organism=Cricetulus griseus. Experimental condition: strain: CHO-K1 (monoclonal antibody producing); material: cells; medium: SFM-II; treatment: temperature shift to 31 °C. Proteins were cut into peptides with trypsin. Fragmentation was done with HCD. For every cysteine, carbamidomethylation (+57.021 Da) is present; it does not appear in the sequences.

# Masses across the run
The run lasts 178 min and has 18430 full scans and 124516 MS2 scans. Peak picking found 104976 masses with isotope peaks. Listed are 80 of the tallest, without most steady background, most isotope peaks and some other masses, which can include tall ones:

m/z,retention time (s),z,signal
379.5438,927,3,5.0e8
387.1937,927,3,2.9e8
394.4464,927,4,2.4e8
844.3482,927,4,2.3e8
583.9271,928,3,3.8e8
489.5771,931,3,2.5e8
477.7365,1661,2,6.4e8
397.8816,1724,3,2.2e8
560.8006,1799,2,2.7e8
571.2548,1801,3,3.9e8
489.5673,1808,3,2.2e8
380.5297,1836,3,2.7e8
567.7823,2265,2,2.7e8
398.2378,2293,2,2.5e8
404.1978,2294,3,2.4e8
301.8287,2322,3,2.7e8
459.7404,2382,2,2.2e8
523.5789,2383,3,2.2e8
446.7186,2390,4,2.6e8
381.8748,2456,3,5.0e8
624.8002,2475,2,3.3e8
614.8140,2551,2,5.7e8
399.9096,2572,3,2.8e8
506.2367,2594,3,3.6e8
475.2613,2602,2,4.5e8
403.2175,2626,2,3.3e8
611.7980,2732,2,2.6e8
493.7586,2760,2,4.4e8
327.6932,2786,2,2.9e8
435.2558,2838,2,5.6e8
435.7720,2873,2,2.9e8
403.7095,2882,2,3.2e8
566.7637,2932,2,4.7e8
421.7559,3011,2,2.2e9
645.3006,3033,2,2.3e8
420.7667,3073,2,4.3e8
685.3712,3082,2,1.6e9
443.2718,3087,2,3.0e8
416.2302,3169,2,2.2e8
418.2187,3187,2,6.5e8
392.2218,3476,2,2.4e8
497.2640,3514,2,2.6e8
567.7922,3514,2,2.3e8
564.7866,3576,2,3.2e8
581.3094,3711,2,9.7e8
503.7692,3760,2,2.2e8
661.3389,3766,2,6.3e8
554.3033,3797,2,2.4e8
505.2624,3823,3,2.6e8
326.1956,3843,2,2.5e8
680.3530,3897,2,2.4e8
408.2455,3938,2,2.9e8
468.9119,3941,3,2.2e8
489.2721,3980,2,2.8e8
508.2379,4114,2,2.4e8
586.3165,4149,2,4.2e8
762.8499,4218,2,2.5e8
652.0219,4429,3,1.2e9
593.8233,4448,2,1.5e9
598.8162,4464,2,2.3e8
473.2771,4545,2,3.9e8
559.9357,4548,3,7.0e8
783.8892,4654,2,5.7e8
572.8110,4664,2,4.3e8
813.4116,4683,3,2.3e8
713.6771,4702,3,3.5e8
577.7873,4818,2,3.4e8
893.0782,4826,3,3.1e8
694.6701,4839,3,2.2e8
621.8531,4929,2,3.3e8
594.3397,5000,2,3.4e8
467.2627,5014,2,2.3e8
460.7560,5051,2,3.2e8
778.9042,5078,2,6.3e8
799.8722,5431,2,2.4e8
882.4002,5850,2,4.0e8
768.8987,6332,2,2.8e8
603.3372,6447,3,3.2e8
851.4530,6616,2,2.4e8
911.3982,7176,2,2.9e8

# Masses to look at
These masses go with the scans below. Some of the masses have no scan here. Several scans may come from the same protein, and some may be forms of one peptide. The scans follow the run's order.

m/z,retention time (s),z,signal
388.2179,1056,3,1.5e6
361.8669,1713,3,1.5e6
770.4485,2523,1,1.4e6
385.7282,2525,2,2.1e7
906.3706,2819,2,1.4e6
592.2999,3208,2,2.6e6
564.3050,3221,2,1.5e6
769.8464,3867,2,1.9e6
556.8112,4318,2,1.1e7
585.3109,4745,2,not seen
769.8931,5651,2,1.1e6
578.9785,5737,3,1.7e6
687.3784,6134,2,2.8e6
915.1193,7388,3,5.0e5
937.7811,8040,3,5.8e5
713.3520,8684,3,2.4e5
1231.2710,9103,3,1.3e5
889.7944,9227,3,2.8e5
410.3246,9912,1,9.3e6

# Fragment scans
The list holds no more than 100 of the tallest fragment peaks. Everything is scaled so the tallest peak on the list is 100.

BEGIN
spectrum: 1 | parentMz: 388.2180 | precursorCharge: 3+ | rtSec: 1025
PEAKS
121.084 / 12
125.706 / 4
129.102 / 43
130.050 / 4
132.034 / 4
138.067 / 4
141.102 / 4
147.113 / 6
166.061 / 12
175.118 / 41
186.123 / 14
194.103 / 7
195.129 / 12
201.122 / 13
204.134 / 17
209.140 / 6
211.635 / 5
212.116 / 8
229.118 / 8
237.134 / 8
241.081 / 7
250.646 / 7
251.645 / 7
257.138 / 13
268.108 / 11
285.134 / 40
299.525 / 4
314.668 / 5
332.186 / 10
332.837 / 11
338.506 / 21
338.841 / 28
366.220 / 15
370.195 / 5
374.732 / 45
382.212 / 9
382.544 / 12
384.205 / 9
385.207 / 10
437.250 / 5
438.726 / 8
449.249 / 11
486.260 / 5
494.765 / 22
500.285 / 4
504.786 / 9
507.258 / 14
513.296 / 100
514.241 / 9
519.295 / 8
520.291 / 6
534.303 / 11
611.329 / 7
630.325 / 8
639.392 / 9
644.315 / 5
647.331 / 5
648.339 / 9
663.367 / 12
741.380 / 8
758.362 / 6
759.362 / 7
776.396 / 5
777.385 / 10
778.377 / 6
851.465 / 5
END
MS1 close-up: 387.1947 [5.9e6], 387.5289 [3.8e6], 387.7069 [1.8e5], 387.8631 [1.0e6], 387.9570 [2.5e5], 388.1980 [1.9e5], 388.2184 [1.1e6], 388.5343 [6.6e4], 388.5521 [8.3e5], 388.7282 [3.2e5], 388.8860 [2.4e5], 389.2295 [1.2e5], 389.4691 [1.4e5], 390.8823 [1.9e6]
Peak assignments: none
Match: unidentified

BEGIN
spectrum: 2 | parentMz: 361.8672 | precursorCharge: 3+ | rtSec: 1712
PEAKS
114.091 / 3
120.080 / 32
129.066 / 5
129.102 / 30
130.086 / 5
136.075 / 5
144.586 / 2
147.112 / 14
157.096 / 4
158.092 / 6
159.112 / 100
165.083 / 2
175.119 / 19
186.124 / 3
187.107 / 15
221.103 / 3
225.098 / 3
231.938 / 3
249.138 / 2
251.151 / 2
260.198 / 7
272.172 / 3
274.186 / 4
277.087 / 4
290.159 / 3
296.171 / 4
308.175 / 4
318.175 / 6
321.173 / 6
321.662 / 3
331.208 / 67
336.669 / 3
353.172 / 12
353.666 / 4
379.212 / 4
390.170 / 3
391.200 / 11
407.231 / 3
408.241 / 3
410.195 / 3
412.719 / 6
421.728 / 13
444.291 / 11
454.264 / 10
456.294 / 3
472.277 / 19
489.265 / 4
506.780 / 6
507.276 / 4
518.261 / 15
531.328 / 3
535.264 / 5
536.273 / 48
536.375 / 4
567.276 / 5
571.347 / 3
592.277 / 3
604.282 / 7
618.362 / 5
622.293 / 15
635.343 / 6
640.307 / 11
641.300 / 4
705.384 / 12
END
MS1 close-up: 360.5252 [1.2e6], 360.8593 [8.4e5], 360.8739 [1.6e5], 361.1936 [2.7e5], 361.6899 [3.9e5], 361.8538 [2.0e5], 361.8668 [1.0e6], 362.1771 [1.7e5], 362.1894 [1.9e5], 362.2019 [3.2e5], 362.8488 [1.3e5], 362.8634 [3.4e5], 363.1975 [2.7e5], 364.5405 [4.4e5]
Peak assignments:
y1 +R 175.119
y2 +V 274.186
y3 +G 331.208
y4 +I 444.291
y5 +S 531.328
y6 +S 618.362
y7 +S 705.384
y8(2+) +H 421.728
y10(2+) +GI 506.780
b2 +AG 129.066
b4 +IH 379.212
b7 +SSS 640.307
y1-17 158.092
y8-18(2+) 412.719
b6-18 535.264
b7-18 622.293
Match: AGIHSSSIGVR
Chance of being right: 99%
Close rivals: none

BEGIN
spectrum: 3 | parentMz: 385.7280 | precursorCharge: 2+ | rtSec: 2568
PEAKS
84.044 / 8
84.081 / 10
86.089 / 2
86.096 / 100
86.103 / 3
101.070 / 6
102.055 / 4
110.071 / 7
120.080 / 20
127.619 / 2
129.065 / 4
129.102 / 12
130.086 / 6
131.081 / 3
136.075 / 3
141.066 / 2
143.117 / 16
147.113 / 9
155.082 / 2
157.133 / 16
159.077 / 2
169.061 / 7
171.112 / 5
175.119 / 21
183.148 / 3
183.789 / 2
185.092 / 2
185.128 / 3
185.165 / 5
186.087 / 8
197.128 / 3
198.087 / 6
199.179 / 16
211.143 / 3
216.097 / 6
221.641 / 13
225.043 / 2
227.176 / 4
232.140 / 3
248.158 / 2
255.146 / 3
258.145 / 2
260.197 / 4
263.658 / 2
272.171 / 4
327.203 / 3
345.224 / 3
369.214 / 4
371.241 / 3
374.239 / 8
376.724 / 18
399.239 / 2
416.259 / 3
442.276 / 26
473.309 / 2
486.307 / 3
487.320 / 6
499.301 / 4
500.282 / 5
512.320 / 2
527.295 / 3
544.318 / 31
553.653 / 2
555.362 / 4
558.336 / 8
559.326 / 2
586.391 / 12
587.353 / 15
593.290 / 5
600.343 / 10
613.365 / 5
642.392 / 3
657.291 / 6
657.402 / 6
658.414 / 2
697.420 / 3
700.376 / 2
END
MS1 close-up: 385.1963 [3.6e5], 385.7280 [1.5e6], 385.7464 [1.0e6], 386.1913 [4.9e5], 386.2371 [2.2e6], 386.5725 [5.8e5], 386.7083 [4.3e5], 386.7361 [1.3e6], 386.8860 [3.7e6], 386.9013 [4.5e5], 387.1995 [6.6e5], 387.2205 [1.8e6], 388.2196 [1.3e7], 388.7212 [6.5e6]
Peak assignments:
y1 +R 175.119
y2 +G 232.140
y3 +L 345.224
y4 +P 442.276
y4(2+) 221.641
y5 +L 555.362
y6 +S 642.392
b2 +QS 216.097
b2-18 198.087
a1 101.070
precursor-18(2+) 376.724
imm Q-17 84.044
imm L/I 86.096
Match: QSLPLGR
Chance of being right: 99%
Close rivals: none
Likely interfering peptide: IRELTAVVQK (3+, m/z 386.24): y1 147.113, y3 374.239, y4 473.309, b4 512.320, b5 613.365

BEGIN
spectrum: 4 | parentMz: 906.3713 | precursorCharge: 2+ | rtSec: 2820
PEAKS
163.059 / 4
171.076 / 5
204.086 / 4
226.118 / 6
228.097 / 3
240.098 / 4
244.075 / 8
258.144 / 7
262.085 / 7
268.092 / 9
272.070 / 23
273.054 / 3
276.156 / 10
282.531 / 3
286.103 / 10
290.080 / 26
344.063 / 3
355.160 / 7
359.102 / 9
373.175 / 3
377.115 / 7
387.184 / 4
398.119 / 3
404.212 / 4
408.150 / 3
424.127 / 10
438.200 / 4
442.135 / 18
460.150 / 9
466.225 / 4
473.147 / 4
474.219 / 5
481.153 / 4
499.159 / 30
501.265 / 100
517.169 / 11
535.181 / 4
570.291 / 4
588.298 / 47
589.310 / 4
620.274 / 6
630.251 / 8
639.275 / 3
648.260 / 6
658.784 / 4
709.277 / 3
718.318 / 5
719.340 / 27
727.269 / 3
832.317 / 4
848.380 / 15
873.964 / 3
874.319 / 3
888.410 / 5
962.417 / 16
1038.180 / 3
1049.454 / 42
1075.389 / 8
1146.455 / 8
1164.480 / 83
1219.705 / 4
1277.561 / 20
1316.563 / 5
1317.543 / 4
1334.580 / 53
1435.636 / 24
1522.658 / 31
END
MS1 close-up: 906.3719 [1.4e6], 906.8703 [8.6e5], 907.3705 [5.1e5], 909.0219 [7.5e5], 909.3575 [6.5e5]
Peak assignments:
y2 +EK 276.156
y3 +Q 404.212
y4 +P 501.265
y5 +S 588.298
y6 +M 719.340
y7 +E 848.380
y8 +N 962.417
y9 +S 1049.454
y10 +D 1164.480
y11 +L 1277.561
y11(2+) 639.275
y12 +G 1334.580
y13 +T 1435.636
y13(2+) 718.318
y14 +S 1522.658
b2 +EC 290.080
b3 +S 377.115
b5 +TG 535.181
b6 +L 648.260
y2-18 258.144
y3-17 387.184
y5-18 570.291
y10-18 1146.455
y12-18 1316.563
y12-17 1317.543
y12-18(2+) 658.784
b2-18 272.070
b3-18 359.102
b4-18 460.150
b5-18 517.169
b6-18 630.251
b8-18 832.317
b10-18 1075.389
a2 262.085
int. PQ 226.118
int. PQE 355.160
Match: ECSTGLDSNEMSPQEK
Chance of being right: 99%
Close rivals: none

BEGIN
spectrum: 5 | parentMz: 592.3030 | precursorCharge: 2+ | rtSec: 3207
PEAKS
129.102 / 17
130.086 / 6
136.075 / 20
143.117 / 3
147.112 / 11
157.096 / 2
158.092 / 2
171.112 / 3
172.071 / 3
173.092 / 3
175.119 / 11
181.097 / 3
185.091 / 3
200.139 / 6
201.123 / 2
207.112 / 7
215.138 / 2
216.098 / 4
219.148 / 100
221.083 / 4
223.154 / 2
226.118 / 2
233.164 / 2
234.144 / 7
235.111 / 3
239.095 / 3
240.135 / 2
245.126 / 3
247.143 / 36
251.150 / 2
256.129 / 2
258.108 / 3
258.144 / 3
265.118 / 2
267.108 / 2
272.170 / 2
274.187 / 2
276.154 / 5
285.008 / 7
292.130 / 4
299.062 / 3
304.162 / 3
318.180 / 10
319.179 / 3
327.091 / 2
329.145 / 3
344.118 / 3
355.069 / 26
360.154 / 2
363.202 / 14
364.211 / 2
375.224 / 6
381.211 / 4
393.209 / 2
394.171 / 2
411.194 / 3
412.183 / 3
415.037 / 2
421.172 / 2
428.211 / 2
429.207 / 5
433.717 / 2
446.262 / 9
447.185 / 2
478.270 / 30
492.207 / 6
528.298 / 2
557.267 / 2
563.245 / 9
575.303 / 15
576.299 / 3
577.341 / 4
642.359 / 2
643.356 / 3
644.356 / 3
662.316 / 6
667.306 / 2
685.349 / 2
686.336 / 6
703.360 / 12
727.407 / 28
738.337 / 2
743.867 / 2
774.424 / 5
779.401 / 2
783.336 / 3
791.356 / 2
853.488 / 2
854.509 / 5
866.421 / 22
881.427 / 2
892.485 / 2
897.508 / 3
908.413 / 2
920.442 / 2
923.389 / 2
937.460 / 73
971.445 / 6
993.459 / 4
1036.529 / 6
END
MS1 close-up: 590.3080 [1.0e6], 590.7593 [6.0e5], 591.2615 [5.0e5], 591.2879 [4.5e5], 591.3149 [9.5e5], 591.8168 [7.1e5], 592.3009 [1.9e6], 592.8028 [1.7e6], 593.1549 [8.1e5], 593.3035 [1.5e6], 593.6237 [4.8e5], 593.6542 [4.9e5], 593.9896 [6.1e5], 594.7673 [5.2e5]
Peak assignments:
y1 +K 147.112
y2 +E 276.154
y3 +V 375.224
y4 +A 446.262
y5 +E 575.303
y6 +Q 703.360
y7 +Y 866.421
y7(2+) 433.717
y8 +A 937.460
y9 +V 1036.529
b2 +FV 247.143
b3 +A 318.180
b6 +YQE 738.337
y1-18 129.102
y1-17 130.086
y2-18 258.144
y6-18 685.349
y6-17 686.336
y8-17 920.442
a2 219.148
int. VA-28 143.117
int. VA 171.112
int. QE 258.108
int. YQ 292.130
int. QEA 329.145
int. YQE 421.172
int. QEAV 428.211
int. AYQE 492.207
imm Y 136.075
Match: FVAYQEAVEK
Chance of being right: 99%
Close rivals: none

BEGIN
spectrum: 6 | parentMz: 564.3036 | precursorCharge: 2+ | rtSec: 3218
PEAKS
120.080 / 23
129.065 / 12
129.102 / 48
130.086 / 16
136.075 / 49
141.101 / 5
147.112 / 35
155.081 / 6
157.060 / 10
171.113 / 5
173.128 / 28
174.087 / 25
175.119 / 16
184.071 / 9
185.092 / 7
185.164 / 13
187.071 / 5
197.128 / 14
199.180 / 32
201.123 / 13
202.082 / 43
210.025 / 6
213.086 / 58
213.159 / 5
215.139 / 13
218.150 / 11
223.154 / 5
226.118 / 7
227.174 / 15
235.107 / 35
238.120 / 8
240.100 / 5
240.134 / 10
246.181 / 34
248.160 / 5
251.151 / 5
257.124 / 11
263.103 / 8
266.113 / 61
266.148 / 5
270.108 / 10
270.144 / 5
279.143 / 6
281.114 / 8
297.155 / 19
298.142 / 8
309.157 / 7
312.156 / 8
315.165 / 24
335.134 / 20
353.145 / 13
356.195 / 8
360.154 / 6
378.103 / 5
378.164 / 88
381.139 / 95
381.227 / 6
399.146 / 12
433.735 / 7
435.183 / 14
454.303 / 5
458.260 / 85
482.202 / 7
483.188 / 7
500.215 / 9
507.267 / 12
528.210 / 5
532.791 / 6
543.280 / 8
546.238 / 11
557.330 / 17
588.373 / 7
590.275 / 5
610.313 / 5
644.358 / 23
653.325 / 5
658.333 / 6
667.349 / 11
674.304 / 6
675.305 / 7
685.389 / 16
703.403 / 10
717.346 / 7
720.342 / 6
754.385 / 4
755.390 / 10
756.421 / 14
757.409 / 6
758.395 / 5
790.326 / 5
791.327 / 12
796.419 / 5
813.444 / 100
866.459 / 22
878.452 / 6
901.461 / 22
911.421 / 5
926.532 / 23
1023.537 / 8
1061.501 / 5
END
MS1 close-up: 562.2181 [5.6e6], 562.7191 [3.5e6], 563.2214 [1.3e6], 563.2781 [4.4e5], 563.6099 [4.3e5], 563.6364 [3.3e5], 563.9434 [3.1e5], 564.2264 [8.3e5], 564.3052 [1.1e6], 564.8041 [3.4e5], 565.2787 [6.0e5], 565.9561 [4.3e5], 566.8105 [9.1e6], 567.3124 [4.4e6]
Peak assignments:
y1 +K 147.112
y2 +V 246.181
y7 756.421
y8 +G 813.444
b3 +KEG 315.165
y1-18 129.102
y1-17 130.086
y8-17 796.419
b2-18 240.134
b3-18 297.155
b3-17 298.142
Match: KEGGQLDGPVK
Chance of being right: 85%
Close rivals: none

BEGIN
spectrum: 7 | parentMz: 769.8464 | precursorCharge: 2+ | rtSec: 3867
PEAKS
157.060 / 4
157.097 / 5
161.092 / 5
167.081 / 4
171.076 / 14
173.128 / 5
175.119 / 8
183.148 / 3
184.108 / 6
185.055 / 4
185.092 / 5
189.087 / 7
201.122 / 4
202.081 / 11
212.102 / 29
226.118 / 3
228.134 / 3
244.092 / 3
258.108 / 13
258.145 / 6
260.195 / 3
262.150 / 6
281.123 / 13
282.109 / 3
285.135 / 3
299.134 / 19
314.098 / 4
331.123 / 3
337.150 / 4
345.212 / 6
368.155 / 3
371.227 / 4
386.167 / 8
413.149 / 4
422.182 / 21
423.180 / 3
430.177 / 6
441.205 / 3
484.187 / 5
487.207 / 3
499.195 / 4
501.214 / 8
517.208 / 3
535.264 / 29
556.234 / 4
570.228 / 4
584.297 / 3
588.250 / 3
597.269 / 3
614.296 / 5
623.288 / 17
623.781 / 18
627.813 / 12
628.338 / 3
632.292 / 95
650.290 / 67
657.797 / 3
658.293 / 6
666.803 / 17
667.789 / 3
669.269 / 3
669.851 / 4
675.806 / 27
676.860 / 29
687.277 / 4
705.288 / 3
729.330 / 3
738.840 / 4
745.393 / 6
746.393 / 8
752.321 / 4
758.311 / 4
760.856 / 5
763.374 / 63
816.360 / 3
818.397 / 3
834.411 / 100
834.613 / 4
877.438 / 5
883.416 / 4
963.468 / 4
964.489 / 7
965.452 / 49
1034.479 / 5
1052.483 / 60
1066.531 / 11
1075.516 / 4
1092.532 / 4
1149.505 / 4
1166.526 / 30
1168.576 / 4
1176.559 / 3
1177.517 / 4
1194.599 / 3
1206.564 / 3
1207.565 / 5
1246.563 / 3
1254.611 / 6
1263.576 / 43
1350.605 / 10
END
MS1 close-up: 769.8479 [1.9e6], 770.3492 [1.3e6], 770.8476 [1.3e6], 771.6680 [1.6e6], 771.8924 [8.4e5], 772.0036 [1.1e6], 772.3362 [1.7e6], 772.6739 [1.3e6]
Peak assignments:
y1 +R 175.119
y2 +S 262.150
y3 +C 422.182
y4 +I 535.264
y5 +D 650.290
y6 +I 763.374
y7 +A 834.411
y8 +M 965.452
y9 +S 1052.483
y10 +N 1166.526
y11 +P 1263.576
y11(2+) 632.292
y12 +S 1350.605
y12(2+) 675.806
b2 +TS 189.087
b7 705.288
y9-18 1034.479
y10-17 1149.505
y11-18(2+) 623.288
y11-17(2+) 623.781
y12-18(2+) 666.803
b2-18 171.076
b3-18 258.108
b6-18 556.234
b7-18 687.277
b8-18 758.311
a2 161.092
int. SP-28 157.097
int. SP-18 167.081
int. PN-28 184.108
int. SP 185.092
int. NS 202.081
int. PN 212.102
int. SPN-18 281.123
int. SPN 299.134
int. SSPN 386.167
int. PNSM 430.177
int. PNSMA 501.214
int. PNSMAI 614.296
Match: TSSPNSMAIDICSR
Chance of being right: 99%
Close rivals: none

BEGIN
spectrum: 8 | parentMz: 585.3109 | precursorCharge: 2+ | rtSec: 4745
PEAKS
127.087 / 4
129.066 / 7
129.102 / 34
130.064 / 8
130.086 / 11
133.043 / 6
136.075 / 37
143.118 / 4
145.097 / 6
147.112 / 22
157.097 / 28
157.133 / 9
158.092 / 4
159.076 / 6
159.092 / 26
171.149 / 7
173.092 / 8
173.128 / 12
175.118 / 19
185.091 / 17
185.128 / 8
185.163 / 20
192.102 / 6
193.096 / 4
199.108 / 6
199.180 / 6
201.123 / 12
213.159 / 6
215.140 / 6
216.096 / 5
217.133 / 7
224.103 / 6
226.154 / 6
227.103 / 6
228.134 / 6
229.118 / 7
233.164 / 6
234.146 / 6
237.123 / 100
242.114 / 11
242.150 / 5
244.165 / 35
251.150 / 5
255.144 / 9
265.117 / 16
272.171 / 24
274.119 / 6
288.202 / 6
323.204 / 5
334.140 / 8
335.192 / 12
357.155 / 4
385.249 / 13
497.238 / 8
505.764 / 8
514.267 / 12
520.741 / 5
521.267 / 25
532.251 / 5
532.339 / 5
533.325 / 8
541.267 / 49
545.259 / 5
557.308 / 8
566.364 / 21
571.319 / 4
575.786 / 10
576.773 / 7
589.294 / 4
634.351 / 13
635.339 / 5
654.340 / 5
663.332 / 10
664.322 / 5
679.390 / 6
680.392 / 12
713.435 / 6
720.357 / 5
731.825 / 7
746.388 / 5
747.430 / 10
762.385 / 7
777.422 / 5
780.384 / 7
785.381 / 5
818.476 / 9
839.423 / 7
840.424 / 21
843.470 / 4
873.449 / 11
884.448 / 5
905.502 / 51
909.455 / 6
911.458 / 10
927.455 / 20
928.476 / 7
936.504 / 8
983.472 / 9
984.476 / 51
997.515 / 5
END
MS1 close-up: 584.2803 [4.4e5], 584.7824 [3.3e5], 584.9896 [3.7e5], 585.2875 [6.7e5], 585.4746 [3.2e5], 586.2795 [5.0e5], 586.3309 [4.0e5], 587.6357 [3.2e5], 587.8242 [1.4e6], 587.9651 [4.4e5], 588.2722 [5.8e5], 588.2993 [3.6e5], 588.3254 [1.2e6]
Peak assignments:
y1 +K 147.112
y2 +S 234.146
y3 +T 335.192
y4 +W 521.267
y5 +I 634.351
y6 +L 747.430
y7 +A 818.476
y8 +S 905.502
b2 +TY 265.117
y1-18 129.102
y1-17 130.086
b3-18 334.140
a2 237.123
imm Y 136.075
imm W 159.092
Match: TYSALIWTSK
Chance of being right: 99%
Close rivals: none

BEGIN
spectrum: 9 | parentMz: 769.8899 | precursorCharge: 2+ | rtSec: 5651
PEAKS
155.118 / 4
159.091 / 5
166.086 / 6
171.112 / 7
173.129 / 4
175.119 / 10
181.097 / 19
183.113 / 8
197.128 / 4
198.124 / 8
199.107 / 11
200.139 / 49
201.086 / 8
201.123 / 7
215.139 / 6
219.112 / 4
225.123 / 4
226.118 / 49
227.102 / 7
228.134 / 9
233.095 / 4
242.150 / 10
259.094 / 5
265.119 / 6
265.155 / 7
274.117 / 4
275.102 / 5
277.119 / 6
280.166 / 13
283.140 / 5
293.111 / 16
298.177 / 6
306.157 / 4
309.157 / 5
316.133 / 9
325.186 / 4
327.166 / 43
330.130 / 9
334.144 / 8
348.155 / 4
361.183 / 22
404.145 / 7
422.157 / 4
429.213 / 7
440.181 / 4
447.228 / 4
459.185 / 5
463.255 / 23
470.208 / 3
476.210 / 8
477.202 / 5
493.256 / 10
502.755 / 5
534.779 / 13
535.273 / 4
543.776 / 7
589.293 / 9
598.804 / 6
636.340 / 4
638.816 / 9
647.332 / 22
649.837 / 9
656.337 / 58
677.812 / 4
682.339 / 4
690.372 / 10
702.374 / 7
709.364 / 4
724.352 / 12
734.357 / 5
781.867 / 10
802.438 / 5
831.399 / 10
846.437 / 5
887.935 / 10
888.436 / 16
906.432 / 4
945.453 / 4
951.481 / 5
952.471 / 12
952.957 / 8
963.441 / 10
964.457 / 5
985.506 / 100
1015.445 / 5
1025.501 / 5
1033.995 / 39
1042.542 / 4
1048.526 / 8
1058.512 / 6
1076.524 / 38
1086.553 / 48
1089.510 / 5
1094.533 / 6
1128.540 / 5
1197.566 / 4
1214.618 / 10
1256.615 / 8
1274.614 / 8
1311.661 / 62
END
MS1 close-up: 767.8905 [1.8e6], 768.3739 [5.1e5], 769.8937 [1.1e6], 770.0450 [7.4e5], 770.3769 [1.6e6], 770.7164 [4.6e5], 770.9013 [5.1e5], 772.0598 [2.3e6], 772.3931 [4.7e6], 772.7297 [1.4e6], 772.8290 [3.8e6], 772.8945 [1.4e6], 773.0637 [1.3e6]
Peak assignments:
y1 +R 175.119
y3 +GE 361.183
y4 +D 476.210
y5 +I 589.293
y6 +I 702.374
y8 +PW 985.506
y8(2+) 493.256
y9 +T 1086.553
y9(2+) 543.776
y10 +Q 1214.618
y11 +P 1311.661
y11(2+) 656.337
b2 +NL 228.134
b3 +P 325.186
y4-17 459.185
y9-18(2+) 534.779
y9-17(2+) 535.273
y10-18(2+) 598.804
y11-18(2+) 647.332
a2 200.139
int. TP-28 171.112
int. TP-18 181.097
int. PQ-28 198.124
int. TP 199.107
int. PQ 226.118
int. PQT-18 309.157
int. PQT 327.166
imm W 159.091
Match: NLPQTPWIIDGER
Chance of being right: 90%
Close rivals: none

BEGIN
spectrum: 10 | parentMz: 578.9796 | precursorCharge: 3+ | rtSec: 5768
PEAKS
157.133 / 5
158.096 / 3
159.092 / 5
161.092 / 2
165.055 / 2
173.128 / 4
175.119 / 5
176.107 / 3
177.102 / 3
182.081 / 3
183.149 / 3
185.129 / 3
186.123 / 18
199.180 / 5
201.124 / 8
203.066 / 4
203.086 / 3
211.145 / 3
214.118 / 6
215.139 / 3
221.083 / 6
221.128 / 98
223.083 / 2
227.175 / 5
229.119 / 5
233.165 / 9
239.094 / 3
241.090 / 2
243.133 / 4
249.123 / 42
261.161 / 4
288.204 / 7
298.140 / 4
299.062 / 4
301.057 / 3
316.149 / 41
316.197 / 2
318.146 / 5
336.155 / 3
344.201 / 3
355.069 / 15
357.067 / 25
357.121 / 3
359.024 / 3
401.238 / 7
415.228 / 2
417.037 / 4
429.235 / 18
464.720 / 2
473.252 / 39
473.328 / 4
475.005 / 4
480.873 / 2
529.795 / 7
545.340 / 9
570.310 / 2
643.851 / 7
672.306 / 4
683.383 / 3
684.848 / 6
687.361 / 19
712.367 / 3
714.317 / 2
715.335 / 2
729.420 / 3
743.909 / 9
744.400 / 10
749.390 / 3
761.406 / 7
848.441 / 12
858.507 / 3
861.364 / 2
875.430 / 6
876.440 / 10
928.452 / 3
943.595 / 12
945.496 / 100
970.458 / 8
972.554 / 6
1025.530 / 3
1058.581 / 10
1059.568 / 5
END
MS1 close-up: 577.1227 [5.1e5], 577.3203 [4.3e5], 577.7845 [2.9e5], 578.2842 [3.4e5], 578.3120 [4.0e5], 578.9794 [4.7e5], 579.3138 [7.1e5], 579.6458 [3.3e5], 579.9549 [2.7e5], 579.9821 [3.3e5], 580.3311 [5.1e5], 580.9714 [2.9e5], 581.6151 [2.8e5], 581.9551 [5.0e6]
Peak assignments:
y1 +R 175.119
y2 +L 288.204
y4 +KE 545.340
y6 +TD 761.406
y7 +S 848.441
y8 +P 945.496
y8(2+) 473.252
y9 +L 1058.581
y9(2+) 529.795
y11(2+) +DL 643.851
y12(2+) +S 687.361
y13(2+) +I 743.909
b2 +TF 249.123
b3-18 344.201
a2 221.128
int. IS-28 173.128
int. LP-28 183.149
int. LL-28 199.180
int. IS 201.124
int. SD 203.066
int. LP 211.145
int. EL-28 215.139
int. LL 227.175
int. DL 229.119
int. FI-28 233.165
int. EL 243.133
int. FI 261.161
int. ISD-18 298.140
int. ISD 316.149
int. ISDL 429.235
Match: TFISDLLPSTDKELR
Chance of being right: 99%
Close rivals: none

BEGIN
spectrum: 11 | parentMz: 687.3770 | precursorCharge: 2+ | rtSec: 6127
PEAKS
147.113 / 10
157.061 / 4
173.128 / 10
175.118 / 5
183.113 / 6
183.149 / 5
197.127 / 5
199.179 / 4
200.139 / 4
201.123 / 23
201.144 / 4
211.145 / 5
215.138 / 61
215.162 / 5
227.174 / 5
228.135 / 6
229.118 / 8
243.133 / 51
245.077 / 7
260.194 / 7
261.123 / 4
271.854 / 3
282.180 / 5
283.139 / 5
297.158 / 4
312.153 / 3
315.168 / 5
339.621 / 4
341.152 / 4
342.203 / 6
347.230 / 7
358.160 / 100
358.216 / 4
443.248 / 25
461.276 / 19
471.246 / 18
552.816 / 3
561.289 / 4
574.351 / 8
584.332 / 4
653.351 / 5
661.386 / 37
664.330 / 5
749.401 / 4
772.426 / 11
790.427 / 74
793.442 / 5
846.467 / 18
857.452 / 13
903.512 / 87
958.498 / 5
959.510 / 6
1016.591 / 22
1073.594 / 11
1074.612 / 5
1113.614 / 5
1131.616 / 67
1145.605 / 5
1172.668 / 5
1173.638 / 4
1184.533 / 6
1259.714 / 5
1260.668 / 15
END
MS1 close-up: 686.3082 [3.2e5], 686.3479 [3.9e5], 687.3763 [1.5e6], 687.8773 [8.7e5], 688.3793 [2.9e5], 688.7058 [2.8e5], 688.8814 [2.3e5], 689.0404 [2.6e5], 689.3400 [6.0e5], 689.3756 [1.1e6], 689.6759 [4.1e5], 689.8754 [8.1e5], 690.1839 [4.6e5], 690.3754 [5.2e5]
Peak assignments:
y1 +K 147.113
y2 +I 260.194
y3 +S 347.230
y4 +N 461.276
y5 +I 574.351
y6 +S 661.386
y7 +E 790.427
y8 +L 903.512
y9 +I 1016.591
y10 +D 1131.616
y11 +E 1260.668
b2 +LE 243.133
b3 +D 358.160
b4 +I 471.246
b5 +L 584.332
y7-18 772.426
y8-18(2+) 443.248
y10-18 1113.614
a2 215.138
int. SI-28 173.128
int. SI-18 183.113
int. IL-28 199.179
int. IN-28 200.139
int. SI 201.123
int. IL 227.174
int. IN 228.135
int. DI 229.118
int. ED 245.077
int. SIN 315.168
int. DIL 342.203
Match: LEDILESINSIK
Chance of being right: 99%
Close rivals: none

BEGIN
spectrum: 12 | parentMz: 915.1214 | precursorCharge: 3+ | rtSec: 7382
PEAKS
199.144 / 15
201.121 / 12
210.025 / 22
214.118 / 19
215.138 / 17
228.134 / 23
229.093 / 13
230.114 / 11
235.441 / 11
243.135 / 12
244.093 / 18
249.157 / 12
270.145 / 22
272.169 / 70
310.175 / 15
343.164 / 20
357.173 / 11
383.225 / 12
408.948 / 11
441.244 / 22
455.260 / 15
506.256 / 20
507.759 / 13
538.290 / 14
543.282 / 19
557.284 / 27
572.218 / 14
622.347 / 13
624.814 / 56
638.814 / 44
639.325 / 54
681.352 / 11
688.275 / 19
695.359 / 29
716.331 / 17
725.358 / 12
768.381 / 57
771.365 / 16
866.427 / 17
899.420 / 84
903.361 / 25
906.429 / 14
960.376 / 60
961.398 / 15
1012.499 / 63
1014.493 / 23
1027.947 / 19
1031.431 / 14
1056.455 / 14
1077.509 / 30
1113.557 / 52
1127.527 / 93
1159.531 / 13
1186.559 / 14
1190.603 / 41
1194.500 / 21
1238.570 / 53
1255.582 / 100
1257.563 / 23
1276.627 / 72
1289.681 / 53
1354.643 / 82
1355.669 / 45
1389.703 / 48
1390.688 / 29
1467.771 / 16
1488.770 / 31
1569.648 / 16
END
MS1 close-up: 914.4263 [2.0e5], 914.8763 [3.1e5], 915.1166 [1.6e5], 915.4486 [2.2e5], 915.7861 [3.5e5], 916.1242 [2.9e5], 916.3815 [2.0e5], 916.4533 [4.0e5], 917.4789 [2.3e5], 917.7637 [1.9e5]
Peak assignments:
y2 +YK 310.175
y4 +DL 538.290
y5 +T 639.325
y6 +E 768.381
y7 +M 899.420
y8 +L 1012.499
y9 +D 1127.527
y10 +Q 1255.582
y11 +V 1354.643
b3 +APT 270.145
b4 +I 383.225
b7 +EQM 771.365
b9 +KD 1014.493
b9(2+) 507.759
b10 +V 1113.557
b10(2+) 557.284
b11 +Y 1276.627
b11(2+) 638.814
b12 +I 1389.703
b12(2+) 695.359
b13 +V 1488.770
b15(2+) +QD 866.427
y10-17 1238.570
y12-18(2+) 725.358
int. TI 215.138
int. VQ 228.134
int. IE 243.135
int. QD 244.093
int. QDL 357.173
Match: APTIEQMKDVYIVQDLMETDLYK
Chance of being right: 99%
Close rivals: none

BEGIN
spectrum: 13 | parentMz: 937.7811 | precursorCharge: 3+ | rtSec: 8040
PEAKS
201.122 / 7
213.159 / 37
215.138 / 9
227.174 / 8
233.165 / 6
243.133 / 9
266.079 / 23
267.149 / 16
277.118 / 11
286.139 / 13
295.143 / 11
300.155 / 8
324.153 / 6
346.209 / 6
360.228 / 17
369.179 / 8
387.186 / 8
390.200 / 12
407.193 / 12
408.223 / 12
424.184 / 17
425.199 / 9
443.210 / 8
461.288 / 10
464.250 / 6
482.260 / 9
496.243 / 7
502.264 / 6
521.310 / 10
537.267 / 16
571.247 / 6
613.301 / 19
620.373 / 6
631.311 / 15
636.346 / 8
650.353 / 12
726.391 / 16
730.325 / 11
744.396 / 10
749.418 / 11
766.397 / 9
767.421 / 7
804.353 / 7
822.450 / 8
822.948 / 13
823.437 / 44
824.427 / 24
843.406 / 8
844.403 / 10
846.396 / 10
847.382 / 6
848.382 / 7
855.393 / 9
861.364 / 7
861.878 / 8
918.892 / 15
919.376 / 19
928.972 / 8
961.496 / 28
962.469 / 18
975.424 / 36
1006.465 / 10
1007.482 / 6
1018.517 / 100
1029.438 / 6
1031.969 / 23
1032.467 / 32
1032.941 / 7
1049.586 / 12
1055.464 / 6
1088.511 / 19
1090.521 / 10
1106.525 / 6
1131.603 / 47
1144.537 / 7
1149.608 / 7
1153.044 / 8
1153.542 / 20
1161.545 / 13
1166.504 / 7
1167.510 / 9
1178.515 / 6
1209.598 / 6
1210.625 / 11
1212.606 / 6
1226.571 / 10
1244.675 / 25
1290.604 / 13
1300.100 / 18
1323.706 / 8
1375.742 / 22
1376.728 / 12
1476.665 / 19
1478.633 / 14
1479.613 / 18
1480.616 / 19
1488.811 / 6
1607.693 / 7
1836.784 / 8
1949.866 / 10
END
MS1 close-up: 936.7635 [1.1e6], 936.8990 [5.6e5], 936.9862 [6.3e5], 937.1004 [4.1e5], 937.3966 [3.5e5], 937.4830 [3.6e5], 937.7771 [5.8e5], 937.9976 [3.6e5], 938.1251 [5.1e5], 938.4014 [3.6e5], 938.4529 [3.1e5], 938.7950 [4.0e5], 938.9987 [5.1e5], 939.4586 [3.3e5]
Peak assignments:
y3 +WKK 461.288
y7 962.469
y8 +Q 1090.521
y9 +A 1161.545
y10 +E 1290.604
y12 +GE 1476.665
y13 +M 1607.693
y13(2+) 804.353
y14(2+) +N 861.364
y15 +D 1836.784
y15(2+) 918.892
y16 +L 1949.866
y16(2+) 975.424
y17(2+) +I 1031.969
y18(2+) +L 1088.511
y19(2+) +E 1153.044
y20(2+) +F 1226.571
y21(2+) +F 1300.100
b2 +VI 213.159
b3 +F 360.228
b5 +FE 636.346
b6 +L 749.418
y9-17 1144.537
y12-17(2+) 730.325
int. FEL 390.200
int. FFE 424.184
int. IFFE 537.267
y17(2+)+i 1032.467
y19(2+)+i 1153.542
Match: VIFFELILDNMGEEAQEQEDWKK
Chance of being right: 99%
Close rivals: none
Likely interfering peptide: DGILSDEIYCPPETAVLLGSYAVQAK (3+, m/z 937.13): b3 286.139, y3 346.209, b8 843.406, b10 1166.504

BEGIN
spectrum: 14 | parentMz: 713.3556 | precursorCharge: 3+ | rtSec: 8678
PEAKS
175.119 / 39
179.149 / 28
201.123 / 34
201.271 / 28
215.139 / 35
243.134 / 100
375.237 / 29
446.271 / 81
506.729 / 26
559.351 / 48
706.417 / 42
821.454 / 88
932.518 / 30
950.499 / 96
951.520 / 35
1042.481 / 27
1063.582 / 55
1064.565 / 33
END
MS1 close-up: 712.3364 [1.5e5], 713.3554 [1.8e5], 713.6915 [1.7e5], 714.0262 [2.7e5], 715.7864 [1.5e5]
Peak assignments:
y1 +R 175.119
y3 +SL 375.237
y4 +A 446.271
y5 +L 559.351
y6 +F 706.417
y7 +D 821.454
y8 +E 950.499
y9 +L 1063.582
b2 +LE 243.134
a2 215.139
int. SL 201.123
Match: LEMSEATLEALEDFLASLR
Chance of being right: 99%
Close rivals: none

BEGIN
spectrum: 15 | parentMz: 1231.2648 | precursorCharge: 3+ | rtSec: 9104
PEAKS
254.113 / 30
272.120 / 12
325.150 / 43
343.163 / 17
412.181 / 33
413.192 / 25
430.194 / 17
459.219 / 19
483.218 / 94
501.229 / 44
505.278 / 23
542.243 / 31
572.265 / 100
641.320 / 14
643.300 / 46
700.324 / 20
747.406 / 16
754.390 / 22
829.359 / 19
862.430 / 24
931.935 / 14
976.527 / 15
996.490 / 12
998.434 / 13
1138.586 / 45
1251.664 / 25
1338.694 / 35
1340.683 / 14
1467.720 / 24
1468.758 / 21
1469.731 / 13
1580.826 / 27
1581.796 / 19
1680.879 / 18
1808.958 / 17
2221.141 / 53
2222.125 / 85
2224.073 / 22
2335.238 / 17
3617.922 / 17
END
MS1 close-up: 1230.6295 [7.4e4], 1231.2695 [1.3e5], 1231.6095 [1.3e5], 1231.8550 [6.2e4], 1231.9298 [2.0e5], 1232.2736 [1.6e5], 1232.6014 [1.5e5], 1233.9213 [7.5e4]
Peak assignments:
y4 505.278
y6 +EL 747.406
y7 +D 862.430
y9 +YL 1138.586
y10 +I 1251.664
y11 +S 1338.694
y12 +E 1467.720
y13 +L 1580.826
y15 +EV 1808.958
y19 2221.141
b3 +(ac)-AAS 272.120
b4 +A 343.163
b5 +S 430.194
b6 +A 501.229
b7 +A 572.265
b8 +A 643.300
b9 +G 700.324
b10 +E 829.359
b3-18 254.113
b4-18 325.150
b5-18 412.181
b6-18 483.218
int. PSEVE 542.243
Match: (ac)-AASASAAAGEEDWVLPSEVEVLESIYLDELQVMK
Chance of being right: 99%
Close rivals: none

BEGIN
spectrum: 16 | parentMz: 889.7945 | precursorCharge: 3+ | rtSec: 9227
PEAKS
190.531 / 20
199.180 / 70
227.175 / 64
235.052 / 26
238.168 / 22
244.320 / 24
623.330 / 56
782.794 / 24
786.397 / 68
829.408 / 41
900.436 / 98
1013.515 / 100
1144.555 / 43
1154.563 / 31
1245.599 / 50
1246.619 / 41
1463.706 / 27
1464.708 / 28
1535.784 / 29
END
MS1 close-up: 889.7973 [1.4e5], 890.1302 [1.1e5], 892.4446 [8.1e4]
Peak assignments:
y4 623.330
y5 +Y 786.397
y6 +N 900.436
y7 +L 1013.515
y8 +M 1144.555
y9 +T 1245.599
y11 +FA 1463.706
b2 +LL 227.175
a2 199.180
y11+i 1464.708
Match: LLYPYLAWLAFATMLNYYVWR
Chance of being right: 90%
Close rivals: none

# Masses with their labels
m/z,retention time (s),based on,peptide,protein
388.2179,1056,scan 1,unlabelled,-
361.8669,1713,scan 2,AGIHSSSIGVR,Heatr3
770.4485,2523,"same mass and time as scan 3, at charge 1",QSLPLGR,Pus10
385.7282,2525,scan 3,QSLPLGR,Pus10
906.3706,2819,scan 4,ECSTGLDSNEMSPQEK,Heatr3
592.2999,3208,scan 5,FVAYQEAVEK,Heatr3
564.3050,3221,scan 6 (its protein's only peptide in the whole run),KEGGQLDGPVK,Ppp3cc (rests on one peptide)
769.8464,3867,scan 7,TSSPNSMAIDICSR,Heatr3
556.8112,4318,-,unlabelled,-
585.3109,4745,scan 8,TYSALIWTSK,Pus10
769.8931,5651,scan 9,NLPQTPWIIDGER,Pus10
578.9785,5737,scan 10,TFISDLLPSTDKELR,Heatr3
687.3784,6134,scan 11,LEDILESINSIK,Tmed5
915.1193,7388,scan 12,APTIEQMKDVYIVQDLMETDLYK,Mapk1
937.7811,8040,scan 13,VIFFELILDNMGEEAQEQEDWKK,Tmed5
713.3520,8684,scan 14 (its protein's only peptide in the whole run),LEMSEATLEALEDFLASLR,Syne2 (rests on one peptide)
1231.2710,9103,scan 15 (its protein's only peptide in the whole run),(ac)-AASASAAAGEEDWVLPSEVEVLESIYLDELQVMK,Rnf25 (rests on one peptide)
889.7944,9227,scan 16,LLYPYLAWLAFATMLNYYVWR,Tspo
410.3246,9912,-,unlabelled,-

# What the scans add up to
- Scans 2, 4, 5, 7 and 10: 5 peptides of HEAT repeat-containing protein 3 (Heatr3, A0A8C2N3W2). These scans cover residues 133-148, 340-354, 435-448, 546-556 and 667-676 of its 680 residues.
- Scans 3, 8 and 9: 3 peptides of tRNA pseudouridine synthase Pus10 (Pus10, A0A061IIR2). These scans cover residues 168-174, 298-310 and 411-420 of its 527 residues.
- Scans 11 and 13: 2 peptides of Transmembrane emp24 domain-containing protein 5 (Tmed5, G3HED4). These scans cover residues 120-142 and 154-165 of its 230 residues.